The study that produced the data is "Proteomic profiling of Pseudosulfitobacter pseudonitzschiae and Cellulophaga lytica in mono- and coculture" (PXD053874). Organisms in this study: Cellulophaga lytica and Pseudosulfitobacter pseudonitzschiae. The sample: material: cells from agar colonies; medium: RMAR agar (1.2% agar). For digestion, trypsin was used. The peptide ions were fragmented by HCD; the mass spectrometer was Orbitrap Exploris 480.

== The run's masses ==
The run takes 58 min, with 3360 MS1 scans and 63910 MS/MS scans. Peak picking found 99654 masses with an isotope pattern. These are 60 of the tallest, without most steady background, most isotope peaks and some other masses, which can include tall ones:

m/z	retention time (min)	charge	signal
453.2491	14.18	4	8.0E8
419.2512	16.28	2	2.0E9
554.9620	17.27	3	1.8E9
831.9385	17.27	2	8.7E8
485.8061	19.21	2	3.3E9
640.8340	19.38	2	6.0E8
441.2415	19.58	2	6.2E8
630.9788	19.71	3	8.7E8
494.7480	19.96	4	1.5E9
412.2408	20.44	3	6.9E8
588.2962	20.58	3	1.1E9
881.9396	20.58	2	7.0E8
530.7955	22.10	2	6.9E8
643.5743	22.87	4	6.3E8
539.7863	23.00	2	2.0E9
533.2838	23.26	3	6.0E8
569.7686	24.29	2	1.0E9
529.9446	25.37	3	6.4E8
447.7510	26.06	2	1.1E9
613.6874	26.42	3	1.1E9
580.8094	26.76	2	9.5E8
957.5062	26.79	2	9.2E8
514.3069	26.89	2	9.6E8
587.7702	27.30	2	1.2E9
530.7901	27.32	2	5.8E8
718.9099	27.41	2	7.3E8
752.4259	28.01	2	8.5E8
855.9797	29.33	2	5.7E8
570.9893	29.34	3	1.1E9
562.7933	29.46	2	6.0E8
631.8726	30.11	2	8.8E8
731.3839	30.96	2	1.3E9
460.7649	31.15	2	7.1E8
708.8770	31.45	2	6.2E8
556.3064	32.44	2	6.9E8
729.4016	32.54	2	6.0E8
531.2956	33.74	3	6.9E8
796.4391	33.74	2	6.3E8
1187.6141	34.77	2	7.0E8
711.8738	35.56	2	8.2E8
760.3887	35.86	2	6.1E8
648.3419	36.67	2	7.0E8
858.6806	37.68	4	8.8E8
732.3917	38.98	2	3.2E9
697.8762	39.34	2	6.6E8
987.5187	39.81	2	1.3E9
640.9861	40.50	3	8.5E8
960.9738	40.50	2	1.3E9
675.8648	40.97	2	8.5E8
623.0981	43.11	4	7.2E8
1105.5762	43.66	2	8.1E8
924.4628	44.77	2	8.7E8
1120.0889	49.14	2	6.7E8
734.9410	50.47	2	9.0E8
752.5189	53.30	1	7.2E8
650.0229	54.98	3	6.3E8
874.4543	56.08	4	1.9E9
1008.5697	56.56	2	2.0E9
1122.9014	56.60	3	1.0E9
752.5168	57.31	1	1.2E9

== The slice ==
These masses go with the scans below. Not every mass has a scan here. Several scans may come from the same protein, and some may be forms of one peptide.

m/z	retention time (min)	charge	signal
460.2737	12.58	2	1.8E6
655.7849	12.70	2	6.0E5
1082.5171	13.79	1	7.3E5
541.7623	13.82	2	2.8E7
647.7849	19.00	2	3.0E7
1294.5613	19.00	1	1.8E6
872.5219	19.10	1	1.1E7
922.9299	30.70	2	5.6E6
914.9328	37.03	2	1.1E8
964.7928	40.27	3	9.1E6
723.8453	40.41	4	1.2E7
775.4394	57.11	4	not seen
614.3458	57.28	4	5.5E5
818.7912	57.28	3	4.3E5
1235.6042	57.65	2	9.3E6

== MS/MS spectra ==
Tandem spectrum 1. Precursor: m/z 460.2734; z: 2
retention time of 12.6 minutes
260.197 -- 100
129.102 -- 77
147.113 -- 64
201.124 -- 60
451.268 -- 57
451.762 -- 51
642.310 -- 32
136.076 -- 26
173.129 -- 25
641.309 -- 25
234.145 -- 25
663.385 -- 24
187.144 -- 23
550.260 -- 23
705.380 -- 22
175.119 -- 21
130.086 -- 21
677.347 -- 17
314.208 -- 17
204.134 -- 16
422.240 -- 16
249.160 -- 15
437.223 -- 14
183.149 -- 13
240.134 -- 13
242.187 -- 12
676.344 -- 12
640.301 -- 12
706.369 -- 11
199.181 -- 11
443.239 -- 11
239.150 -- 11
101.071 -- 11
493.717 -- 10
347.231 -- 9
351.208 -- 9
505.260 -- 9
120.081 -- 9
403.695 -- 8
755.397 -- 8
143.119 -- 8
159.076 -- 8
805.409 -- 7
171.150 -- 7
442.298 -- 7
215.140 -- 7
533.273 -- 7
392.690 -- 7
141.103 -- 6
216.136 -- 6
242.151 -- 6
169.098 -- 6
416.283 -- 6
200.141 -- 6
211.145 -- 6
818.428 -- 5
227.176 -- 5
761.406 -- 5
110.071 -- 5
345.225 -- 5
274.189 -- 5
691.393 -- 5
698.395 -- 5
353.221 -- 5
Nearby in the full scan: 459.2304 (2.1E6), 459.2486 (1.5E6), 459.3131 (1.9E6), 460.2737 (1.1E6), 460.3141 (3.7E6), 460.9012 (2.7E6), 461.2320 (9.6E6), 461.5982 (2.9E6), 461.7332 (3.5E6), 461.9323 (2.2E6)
Top candidate: QKLQAFGK
Match confidence: highly likely, 95%
Fragment assignments: {"101.071": "a1", "120.081": "immonium F", "129.102": "y1-18", "130.086": "y1-17", "147.113": "y1", "204.134": "y2", "239.150": "b2-18", "240.134": "b2-17", "353.221": "b3-17", "422.240": "y4", "451.268": "precursor-18^2", "451.762": "precursor-17^2", "533.273": "y5-17", "663.385": "y6", "698.395": "b6-18"}

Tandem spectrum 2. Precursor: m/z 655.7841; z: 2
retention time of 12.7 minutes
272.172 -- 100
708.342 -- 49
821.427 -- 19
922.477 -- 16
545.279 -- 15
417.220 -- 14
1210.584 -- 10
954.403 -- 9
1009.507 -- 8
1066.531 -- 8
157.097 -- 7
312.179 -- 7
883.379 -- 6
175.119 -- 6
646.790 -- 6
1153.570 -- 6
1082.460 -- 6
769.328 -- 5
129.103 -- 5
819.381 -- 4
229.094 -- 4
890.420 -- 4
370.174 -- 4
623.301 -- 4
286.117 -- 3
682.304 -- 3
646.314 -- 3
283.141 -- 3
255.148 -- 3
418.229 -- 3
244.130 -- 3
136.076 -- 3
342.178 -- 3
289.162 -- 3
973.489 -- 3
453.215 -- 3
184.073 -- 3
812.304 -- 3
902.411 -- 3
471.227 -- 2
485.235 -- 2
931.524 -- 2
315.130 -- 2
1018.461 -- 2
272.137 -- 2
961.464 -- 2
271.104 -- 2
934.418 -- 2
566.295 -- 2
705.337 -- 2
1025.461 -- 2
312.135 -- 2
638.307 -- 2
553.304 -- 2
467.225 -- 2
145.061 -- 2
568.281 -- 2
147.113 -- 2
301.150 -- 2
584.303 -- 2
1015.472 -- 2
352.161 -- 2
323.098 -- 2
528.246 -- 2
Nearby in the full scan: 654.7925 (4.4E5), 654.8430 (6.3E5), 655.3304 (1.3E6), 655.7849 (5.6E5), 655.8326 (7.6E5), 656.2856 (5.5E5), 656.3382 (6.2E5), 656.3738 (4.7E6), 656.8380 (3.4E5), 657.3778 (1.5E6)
Top candidate: NNGAANSSWM(ox)SR
Match confidence: highly likely, 90%
Fragment assignments: {"175.119": "y1", "229.094": "b2", "286.117": "b3", "646.790": "precursor-18^2", "682.304": "y5", "705.337": "y6-64", "769.328": "y6", "819.381": "y7-64", "883.379": "y7", "890.420": "y8-64", "954.403": "y8", "1025.461": "y9", "1082.460": "y10"}
Looks chimeric with: VGSGSTIYQGANR (2+), giving b2 157.097, b3 244.130, y2 289.162, b4 301.150, y4 417.220, y5 545.279, y6 708.342, y7 821.427, y8 922.477, y9 1009.507, y10 1066.531, y11 1153.570, y12 1210.584

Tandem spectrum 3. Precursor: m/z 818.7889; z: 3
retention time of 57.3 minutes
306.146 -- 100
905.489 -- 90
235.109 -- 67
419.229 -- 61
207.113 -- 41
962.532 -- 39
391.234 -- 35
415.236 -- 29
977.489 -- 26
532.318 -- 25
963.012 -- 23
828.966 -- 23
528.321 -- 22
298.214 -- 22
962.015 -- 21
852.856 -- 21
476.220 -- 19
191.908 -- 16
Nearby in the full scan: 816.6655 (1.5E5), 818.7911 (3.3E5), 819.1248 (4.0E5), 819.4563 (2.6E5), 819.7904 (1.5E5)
Top candidate: AYAIIIPLGFIFIALFHHFNH
Match confidence: highly likely, 90%
Fragment assignments: {"207.113": "a2", "235.109": "b2", "298.214": "AII internal", "306.146": "b3", "391.234": "a4", "415.236": "PLGF internal", "419.229": "b4", "528.321": "PLGFI internal", "532.318": "b5", "905.489": "y15^2", "962.015": "y16^2"}

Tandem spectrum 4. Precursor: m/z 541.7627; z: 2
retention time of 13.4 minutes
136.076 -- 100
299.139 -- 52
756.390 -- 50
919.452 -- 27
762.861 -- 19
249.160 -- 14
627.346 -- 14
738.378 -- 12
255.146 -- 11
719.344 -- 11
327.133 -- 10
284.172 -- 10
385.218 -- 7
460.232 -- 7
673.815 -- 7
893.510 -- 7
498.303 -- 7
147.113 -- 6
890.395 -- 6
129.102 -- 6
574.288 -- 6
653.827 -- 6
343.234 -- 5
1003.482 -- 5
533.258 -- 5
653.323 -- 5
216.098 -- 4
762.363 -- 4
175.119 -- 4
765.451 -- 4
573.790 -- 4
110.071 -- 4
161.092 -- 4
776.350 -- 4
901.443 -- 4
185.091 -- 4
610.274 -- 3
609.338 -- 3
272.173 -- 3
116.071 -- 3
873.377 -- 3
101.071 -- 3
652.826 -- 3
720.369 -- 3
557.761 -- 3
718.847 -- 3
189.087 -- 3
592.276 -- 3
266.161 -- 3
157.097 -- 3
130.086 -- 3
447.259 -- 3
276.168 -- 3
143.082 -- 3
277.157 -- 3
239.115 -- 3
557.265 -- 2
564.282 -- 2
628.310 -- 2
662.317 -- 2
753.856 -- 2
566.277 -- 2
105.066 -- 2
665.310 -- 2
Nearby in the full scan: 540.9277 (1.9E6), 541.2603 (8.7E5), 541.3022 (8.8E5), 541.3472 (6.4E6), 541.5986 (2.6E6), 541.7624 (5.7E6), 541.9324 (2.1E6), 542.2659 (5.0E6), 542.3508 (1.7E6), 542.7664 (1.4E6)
Top candidate: YYEELTHK
Match confidence: almost certain, 99%
Fragment assignments: {"110.071": "immonium H", "129.102": "y1-18", "130.086": "y1-17", "136.076": "immonium Y", "147.113": "y1", "239.115": "TH internal", "266.161": "y2-18", "284.172": "y2", "299.139": "a2", "327.133": "b2", "385.218": "y3", "460.232": "y7^2", "498.303": "y4", "609.338": "y5-18", "627.346": "y5", "738.378": "y6-18", "756.390": "y6", "901.443": "y7-18", "919.452": "y7"}

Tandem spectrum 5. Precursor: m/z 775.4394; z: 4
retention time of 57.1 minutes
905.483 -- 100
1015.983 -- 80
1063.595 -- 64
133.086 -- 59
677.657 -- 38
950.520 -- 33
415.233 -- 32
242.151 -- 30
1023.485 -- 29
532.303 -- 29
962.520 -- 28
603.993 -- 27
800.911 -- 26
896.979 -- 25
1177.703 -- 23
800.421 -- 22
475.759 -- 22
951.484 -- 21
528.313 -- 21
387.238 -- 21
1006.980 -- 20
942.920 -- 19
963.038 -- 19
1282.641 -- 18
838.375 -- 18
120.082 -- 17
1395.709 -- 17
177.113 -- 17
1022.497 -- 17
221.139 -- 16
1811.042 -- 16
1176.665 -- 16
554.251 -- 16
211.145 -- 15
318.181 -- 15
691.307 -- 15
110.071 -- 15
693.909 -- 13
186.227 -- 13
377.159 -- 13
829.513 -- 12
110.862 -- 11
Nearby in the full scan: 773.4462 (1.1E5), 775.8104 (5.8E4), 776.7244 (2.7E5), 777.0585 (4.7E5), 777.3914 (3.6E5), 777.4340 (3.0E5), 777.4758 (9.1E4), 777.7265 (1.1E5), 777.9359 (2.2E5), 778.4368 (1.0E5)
Against scan 3, the neutral mass is about 644.38 Da heavier. Recurring here: that scan's y15^2. Shifted by that mass: scan 3's b3 to 950.520 (b9 here), b4 to 1063.595 (b10 here).
Top candidate: LQAFGKAYAIIIPLGFIFIALFHHFNH
Match confidence: almost certain, 99%
Fragment assignments: {"110.071": "immonium H", "120.082": "immonium F", "211.145": "IP internal", "242.151": "b2", "318.181": "LGF internal", "415.233": "PLGF internal", "475.759": "b9^2", "532.303": "b10^2", "554.251": "y4", "603.993": "y15^3", "691.307": "y5", "693.909": "b13^2", "800.421": "y13^2", "838.375": "y6", "896.979": "y15-17^2", "905.483": "y15^2", "950.520": "b9", "1022.497": "y8", "1063.595": "b10", "1176.665": "b11", "1282.641": "y10", "1395.709": "y11"}

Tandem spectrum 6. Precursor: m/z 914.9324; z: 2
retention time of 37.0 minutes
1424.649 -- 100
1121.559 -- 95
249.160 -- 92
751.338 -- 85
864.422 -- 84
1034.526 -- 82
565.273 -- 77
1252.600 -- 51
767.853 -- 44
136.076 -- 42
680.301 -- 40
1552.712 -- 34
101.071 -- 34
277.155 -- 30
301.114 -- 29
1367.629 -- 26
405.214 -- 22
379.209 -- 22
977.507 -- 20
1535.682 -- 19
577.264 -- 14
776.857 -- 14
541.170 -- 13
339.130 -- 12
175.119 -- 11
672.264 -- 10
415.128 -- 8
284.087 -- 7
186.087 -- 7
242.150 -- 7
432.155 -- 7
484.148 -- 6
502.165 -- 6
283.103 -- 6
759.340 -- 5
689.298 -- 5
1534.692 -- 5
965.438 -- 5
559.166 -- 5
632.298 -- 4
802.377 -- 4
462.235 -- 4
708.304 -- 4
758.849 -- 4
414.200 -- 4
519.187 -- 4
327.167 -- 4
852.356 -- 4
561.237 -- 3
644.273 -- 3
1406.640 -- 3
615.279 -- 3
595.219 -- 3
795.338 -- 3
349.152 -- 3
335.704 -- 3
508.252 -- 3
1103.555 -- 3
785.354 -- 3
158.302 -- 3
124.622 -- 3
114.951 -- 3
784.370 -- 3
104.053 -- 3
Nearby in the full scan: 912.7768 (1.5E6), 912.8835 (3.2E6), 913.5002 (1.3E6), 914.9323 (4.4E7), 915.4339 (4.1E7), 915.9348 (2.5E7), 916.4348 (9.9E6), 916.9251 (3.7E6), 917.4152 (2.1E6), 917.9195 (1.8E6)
Top candidate: YIQGDMSGLLADGEGFR
Match confidence: almost certain, 99%
Fragment assignments: {"101.071": "immonium Q", "104.053": "immonium M", "136.076": "immonium Y", "175.119": "y1", "186.087": "QG internal", "242.150": "IQ internal", "249.160": "a2", "277.155": "b2", "301.114": "QGD internal", "379.209": "y3", "405.214": "b3", "414.200": "IQGD internal", "432.155": "QGDM internal", "462.235": "b4", "508.252": "y4", "565.273": "y5", "577.264": "b5", "680.301": "y6", "708.304": "b6", "751.338": "y7", "767.853": "y15-18^2", "776.857": "y15^2", "795.338": "b7", "852.356": "b8", "864.422": "y8", "965.438": "b9", "977.507": "y9", "1034.526": "y10", "1103.555": "y11-18", "1121.559": "y11", "1252.600": "y12", "1367.629": "y13", "1406.640": "y14-18", "1424.649": "y14", "1534.692": "y15-18", "1535.682": "y15-17", "1552.712": "y15"}

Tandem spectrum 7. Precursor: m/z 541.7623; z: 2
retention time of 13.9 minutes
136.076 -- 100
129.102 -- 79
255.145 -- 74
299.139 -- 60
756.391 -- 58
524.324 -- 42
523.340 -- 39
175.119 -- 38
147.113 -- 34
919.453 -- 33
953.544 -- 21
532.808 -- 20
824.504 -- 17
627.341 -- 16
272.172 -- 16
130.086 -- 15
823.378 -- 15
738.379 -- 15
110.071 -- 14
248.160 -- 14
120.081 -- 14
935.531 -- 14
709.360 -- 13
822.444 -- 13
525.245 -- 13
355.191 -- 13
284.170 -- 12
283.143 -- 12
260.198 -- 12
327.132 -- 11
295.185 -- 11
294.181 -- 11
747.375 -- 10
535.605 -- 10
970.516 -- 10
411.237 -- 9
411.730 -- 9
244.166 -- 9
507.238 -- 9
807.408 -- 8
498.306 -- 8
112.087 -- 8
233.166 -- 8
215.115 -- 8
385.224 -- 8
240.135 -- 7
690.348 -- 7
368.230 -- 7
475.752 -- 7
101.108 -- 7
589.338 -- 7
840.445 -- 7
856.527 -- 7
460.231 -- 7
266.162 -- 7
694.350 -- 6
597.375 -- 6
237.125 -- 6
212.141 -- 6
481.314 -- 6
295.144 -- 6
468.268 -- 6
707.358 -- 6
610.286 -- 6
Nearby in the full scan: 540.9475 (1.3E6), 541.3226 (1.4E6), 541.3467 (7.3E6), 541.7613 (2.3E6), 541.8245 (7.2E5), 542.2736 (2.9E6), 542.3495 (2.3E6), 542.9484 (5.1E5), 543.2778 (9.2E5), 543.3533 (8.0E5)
Same precursor as scan 4. Shared peaks include scan 4's y1, y2, y3, y4, y5, y6, y7 and y7^2.
Top candidate: YYEELTHK
Match confidence: almost certain, 99%
Fragment assignments: {"101.108": "immonium K", "110.071": "immonium H", "129.102": "y1-18", "130.086": "y1-17", "136.076": "immonium Y", "147.113": "y1", "266.162": "y2-18", "284.170": "y2", "299.139": "a2", "327.132": "b2", "385.224": "y3", "460.231": "y7^2", "498.306": "y4", "627.341": "y5", "738.379": "y6-18", "756.391": "y6", "919.453": "y7"}
Looks chimeric with: KENISHLLK (2+), giving y2 260.198, y5 597.375, b6 709.360, b7 822.444, y7 824.504, b8 935.531, y8 953.544

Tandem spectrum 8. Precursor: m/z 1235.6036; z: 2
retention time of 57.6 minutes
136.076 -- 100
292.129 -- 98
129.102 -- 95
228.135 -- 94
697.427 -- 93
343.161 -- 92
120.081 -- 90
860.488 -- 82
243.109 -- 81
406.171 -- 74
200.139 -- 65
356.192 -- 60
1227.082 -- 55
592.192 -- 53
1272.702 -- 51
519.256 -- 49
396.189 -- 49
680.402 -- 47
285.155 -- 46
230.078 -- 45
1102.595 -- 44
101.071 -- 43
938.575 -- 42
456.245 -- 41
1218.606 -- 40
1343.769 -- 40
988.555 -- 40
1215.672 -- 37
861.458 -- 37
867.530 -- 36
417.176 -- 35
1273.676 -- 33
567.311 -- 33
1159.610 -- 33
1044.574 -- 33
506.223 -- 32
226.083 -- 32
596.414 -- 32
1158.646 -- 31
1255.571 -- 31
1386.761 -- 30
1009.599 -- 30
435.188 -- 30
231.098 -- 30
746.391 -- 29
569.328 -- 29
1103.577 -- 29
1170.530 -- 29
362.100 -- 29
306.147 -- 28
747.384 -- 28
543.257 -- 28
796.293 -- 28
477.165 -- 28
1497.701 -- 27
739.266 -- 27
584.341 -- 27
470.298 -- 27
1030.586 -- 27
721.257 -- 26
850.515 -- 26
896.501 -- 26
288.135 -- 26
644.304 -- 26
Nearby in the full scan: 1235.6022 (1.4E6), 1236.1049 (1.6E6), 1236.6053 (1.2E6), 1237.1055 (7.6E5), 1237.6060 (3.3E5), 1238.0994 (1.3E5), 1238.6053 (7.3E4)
Top candidate: no confident match

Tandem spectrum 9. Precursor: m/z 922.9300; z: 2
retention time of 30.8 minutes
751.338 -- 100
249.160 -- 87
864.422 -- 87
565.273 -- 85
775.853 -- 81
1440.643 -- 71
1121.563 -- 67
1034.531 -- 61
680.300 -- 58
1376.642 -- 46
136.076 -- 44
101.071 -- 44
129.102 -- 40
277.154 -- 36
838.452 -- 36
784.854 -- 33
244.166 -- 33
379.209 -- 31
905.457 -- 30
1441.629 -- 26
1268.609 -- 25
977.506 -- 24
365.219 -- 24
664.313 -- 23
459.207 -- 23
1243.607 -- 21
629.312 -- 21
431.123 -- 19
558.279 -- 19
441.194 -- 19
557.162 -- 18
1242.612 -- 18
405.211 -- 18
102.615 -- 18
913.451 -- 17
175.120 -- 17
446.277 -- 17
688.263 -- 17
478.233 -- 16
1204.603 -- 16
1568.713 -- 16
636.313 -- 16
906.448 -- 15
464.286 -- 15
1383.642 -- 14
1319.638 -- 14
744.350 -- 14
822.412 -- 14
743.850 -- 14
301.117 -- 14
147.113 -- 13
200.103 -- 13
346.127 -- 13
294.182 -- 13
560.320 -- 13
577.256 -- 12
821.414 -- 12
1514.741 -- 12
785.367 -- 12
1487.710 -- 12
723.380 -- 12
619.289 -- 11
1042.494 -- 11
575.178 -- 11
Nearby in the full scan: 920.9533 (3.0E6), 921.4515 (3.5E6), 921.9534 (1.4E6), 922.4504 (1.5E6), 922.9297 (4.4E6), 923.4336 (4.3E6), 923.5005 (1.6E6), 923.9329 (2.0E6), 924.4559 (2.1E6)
Against scan 6, this peptide measures about 16.00 Da heavier. Recurring here: scan 6's y3, y5, y6, y7, y8, y9, y10 and y11. Shifted by that mass, divided by the ion's charge: scan 6's y14 to 1440.643, y15 to 1568.713, y15^2 to 784.854.
Top candidate: YIQGDM(ox)SGLLADGEGFR
Match confidence: almost certain, 99%
Fragment assignments: {"101.071": "immonium Q", "136.076": "immonium Y", "175.120": "y1", "249.160": "a2", "277.154": "b2", "301.117": "QGD internal", "379.209": "y3", "405.211": "b3", "565.273": "y5", "577.256": "b5", "680.300": "y6", "751.338": "y7", "775.853": "y15-18^2", "784.854": "y15^2", "864.422": "y8", "977.506": "y9", "1034.531": "y10", "1121.563": "y11", "1204.603": "y12-64", "1376.642": "y14-64", "1440.643": "y14", "1568.713": "y15"}

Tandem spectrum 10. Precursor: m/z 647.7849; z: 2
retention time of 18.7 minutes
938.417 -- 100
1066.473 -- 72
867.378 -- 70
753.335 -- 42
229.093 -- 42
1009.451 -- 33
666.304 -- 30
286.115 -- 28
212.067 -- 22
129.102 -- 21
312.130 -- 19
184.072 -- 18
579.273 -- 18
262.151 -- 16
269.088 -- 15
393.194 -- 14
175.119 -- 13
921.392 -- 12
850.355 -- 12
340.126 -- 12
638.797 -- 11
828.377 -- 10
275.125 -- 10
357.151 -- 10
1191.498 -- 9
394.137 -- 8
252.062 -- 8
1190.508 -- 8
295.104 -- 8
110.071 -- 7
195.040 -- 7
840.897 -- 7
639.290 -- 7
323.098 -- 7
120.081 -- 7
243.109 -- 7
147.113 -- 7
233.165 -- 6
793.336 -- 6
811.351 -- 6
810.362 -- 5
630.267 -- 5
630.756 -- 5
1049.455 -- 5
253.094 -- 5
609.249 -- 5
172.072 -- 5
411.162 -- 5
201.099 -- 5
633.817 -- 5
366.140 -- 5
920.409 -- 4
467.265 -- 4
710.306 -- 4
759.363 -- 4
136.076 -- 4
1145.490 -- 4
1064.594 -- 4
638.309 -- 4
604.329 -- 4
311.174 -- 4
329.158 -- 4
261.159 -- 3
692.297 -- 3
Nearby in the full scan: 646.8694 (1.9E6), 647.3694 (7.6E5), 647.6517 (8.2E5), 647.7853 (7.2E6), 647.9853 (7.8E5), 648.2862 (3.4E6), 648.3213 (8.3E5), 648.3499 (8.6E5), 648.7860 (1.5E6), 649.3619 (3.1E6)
Against scan 2, this peptide measures about 16.00 Da lighter. Shared peaks include that scan's b2, b3 and y1. Moved by the same mass: scan 2's y5 to 666.304, y6 to 753.335, y7 to 867.378, y8 to 938.417, y9 to 1009.451.
Top candidate: NNGAANSSWMSR
Match confidence: almost certain, 99%
Fragment assignments: {"172.072": "NG internal", "175.119": "y1", "201.099": "a2", "212.067": "b2-17", "229.093": "b2", "243.109": "NGA internal", "262.151": "y2", "269.088": "b3-17", "286.115": "b3", "329.158": "a4", "340.126": "b4-17", "357.151": "b4", "393.194": "y3", "411.162": "b5-17", "579.273": "y4", "666.304": "y5", "753.335": "y6", "850.355": "y7-17", "867.378": "y7", "920.409": "y8-18", "921.392": "y8-17", "938.417": "y8", "1009.451": "y9", "1049.455": "y10-17", "1066.473": "y10"}

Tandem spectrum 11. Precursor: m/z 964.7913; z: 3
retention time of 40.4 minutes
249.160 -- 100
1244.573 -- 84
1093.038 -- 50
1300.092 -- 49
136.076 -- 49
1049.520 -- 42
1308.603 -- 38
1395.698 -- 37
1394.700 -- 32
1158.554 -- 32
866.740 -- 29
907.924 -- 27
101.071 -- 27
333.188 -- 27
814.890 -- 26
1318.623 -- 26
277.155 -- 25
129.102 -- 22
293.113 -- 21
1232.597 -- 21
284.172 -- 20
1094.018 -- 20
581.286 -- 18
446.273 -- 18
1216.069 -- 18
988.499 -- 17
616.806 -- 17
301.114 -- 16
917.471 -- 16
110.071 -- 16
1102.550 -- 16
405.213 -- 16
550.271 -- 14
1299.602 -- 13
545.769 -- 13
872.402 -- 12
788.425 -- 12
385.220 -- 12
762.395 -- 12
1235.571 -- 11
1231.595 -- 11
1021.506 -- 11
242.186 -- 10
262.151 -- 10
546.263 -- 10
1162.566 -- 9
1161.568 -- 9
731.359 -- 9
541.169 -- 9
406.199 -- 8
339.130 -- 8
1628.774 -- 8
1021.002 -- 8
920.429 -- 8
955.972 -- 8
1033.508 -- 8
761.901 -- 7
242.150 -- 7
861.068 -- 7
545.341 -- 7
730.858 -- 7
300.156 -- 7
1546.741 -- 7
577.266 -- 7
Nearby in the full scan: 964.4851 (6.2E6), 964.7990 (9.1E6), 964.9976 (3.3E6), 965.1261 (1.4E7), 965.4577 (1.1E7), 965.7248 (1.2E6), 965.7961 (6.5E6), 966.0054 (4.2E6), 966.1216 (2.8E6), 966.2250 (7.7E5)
Relative to scan 6, this peptide measures about 1063.50 Da heavier. Recurring here: scan 6's b2, b3 and b5. Moved by the same mass, divided by the ion's charge: that scan's y5 to 1628.774 (y13 here), y15^2 to 1308.603 (y23^2 here).
Top candidate: YIQGDMSGLLADGEGFRYYEELTHK
Match confidence: almost certain, 99%
Fragment assignments: {"101.071": "immonium Q", "110.071": "immonium H", "129.102": "y1-18", "136.076": "immonium Y", "242.150": "IQ internal", "249.160": "a2", "277.155": "b2", "284.172": "y2", "293.113": "YE internal", "300.156": "LAD internal", "301.114": "QGD internal", "385.220": "y3", "405.213": "b3", "577.266": "b5", "814.890": "y13^2", "872.402": "y14^2", "907.924": "y15^2", "1021.002": "y17^2", "1021.506": "y17^2 M+1", "1049.520": "y18^2", "1093.038": "y19^2", "1158.554": "y20^2", "1216.069": "y21^2", "1235.571": "y22-18^2", "1244.573": "y22^2", "1299.602": "y23-18^2", "1300.092": "y23-17^2", "1308.603": "y23^2", "1628.774": "y13"}
Looks chimeric with: ANHINPDGTLGAALDISENAENEVIASR (3+), giving y2 262.151, y3 333.188, y4 446.273, y5 545.341, b5 550.271, y7 788.425, y8 917.471, b9 920.429, b10 1033.508, y10 1102.550, b12 1161.568, y11 1231.595, b13 1232.597, y12 1318.623, y14 1546.741

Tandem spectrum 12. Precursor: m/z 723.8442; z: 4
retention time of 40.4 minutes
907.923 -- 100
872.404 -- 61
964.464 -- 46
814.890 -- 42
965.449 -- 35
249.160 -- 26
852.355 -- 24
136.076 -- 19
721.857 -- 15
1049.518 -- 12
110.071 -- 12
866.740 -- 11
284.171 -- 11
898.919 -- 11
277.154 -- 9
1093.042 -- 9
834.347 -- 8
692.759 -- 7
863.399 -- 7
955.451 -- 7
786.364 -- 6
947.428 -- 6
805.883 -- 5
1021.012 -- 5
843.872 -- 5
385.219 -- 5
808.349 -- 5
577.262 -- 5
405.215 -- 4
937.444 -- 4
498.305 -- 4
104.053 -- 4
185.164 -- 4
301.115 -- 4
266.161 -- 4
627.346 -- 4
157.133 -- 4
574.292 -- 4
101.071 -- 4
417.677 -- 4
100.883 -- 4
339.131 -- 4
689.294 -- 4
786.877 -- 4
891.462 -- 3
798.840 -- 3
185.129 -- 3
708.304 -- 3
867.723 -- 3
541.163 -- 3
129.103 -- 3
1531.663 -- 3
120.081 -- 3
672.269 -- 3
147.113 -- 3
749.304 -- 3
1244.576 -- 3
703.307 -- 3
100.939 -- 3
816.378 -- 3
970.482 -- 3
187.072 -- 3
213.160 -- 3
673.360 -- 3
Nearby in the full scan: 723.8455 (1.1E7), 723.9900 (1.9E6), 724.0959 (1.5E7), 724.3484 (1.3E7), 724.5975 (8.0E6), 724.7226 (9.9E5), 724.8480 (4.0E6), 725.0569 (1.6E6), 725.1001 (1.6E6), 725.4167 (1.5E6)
The same neutral mass as scan 11, in a different charge state and at about the same time. The peaks in common include that scan's y3, y13^2, y14^2, y15^2, y17^2, y18^2, y19^2 and y22^2.
Top candidate: YIQGDMSGLLADGEGFRYYEELTHK
Match confidence: almost certain, 99%
Fragment assignments: {"101.071": "immonium Q", "104.053": "immonium M", "110.071": "immonium H", "120.081": "immonium F", "129.103": "y1-18", "136.076": "immonium Y", "147.113": "y1", "157.133": "LA-28 internal", "185.129": "LA internal", "187.072": "AD internal", "249.160": "a2", "266.161": "y2-18", "277.154": "b2", "284.171": "y2", "301.115": "QGD internal", "385.219": "y3", "405.215": "b3", "498.305": "y4", "577.262": "b5", "627.346": "y5", "708.304": "b6", "721.857": "y11^2", "805.883": "y13-18^2", "814.890": "y13^2", "834.347": "b8-18", "852.355": "b8", "863.399": "y14-18^2", "872.404": "y14^2", "898.919": "y15-18^2", "907.923": "y15^2", "937.444": "a9", "947.428": "b9-18", "955.451": "y16-18^2", "964.464": "y16^2", "965.449": "b9", "1021.012": "y17^2", "1049.518": "y18^2", "1093.042": "y19^2", "1244.576": "y22^2"}

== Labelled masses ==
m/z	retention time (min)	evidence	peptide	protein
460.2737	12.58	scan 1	QKLQAFGK	Succinate dehydrogenase (Or fumarate reductase) cytochrome b subunit, b558 family (F0RHW9)
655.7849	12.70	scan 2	NNGAANSSWM(ox)SR	Succinate dehydrogenase (Or fumarate reductase) cytochrome b subunit, b558 family (F0RHW9)
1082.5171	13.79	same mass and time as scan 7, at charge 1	YYEELTHK	Succinate dehydrogenase (Or fumarate reductase) cytochrome b subunit, b558 family (F0RHW9)
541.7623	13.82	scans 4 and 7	YYEELTHK	Succinate dehydrogenase (Or fumarate reductase) cytochrome b subunit, b558 family (F0RHW9)
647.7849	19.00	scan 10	NNGAANSSWMSR	Succinate dehydrogenase (Or fumarate reductase) cytochrome b subunit, b558 family (F0RHW9)
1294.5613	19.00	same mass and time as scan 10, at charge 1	NNGAANSSWMSR	Succinate dehydrogenase (Or fumarate reductase) cytochrome b subunit, b558 family (F0RHW9)
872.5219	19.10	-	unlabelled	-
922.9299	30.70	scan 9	YIQGDM(ox)SGLLADGEGFR	Succinate dehydrogenase (Or fumarate reductase) cytochrome b subunit, b558 family (F0RHW9)
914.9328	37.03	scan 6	YIQGDMSGLLADGEGFR	Succinate dehydrogenase (Or fumarate reductase) cytochrome b subunit, b558 family (F0RHW9)
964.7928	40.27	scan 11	YIQGDMSGLLADGEGFRYYEELTHK	Succinate dehydrogenase (Or fumarate reductase) cytochrome b subunit, b558 family (F0RHW9)
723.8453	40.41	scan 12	YIQGDMSGLLADGEGFRYYEELTHK	Succinate dehydrogenase (Or fumarate reductase) cytochrome b subunit, b558 family (F0RHW9)
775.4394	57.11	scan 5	LQAFGKAYAIIIPLGFIFIALFHHFNH	Succinate dehydrogenase (Or fumarate reductase) cytochrome b subunit, b558 family (F0RHW9)
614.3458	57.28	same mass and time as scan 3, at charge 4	AYAIIIPLGFIFIALFHHFNH	Succinate dehydrogenase (Or fumarate reductase) cytochrome b subunit, b558 family (F0RHW9)
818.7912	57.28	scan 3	AYAIIIPLGFIFIALFHHFNH	Succinate dehydrogenase (Or fumarate reductase) cytochrome b subunit, b558 family (F0RHW9)
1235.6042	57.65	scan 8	unlabelled	-

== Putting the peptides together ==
- Scans 1, 2, 3, 4, 5, 6, 7, 9, 10, 11 and 12: 7 peptides of Succinate dehydrogenase (Or fumarate reductase) cytochrome b subunit, b558 family (Celly_1406, F0RHW9). These scans cover residues 93-104, 133-157 and 197-225 of its 225 residues.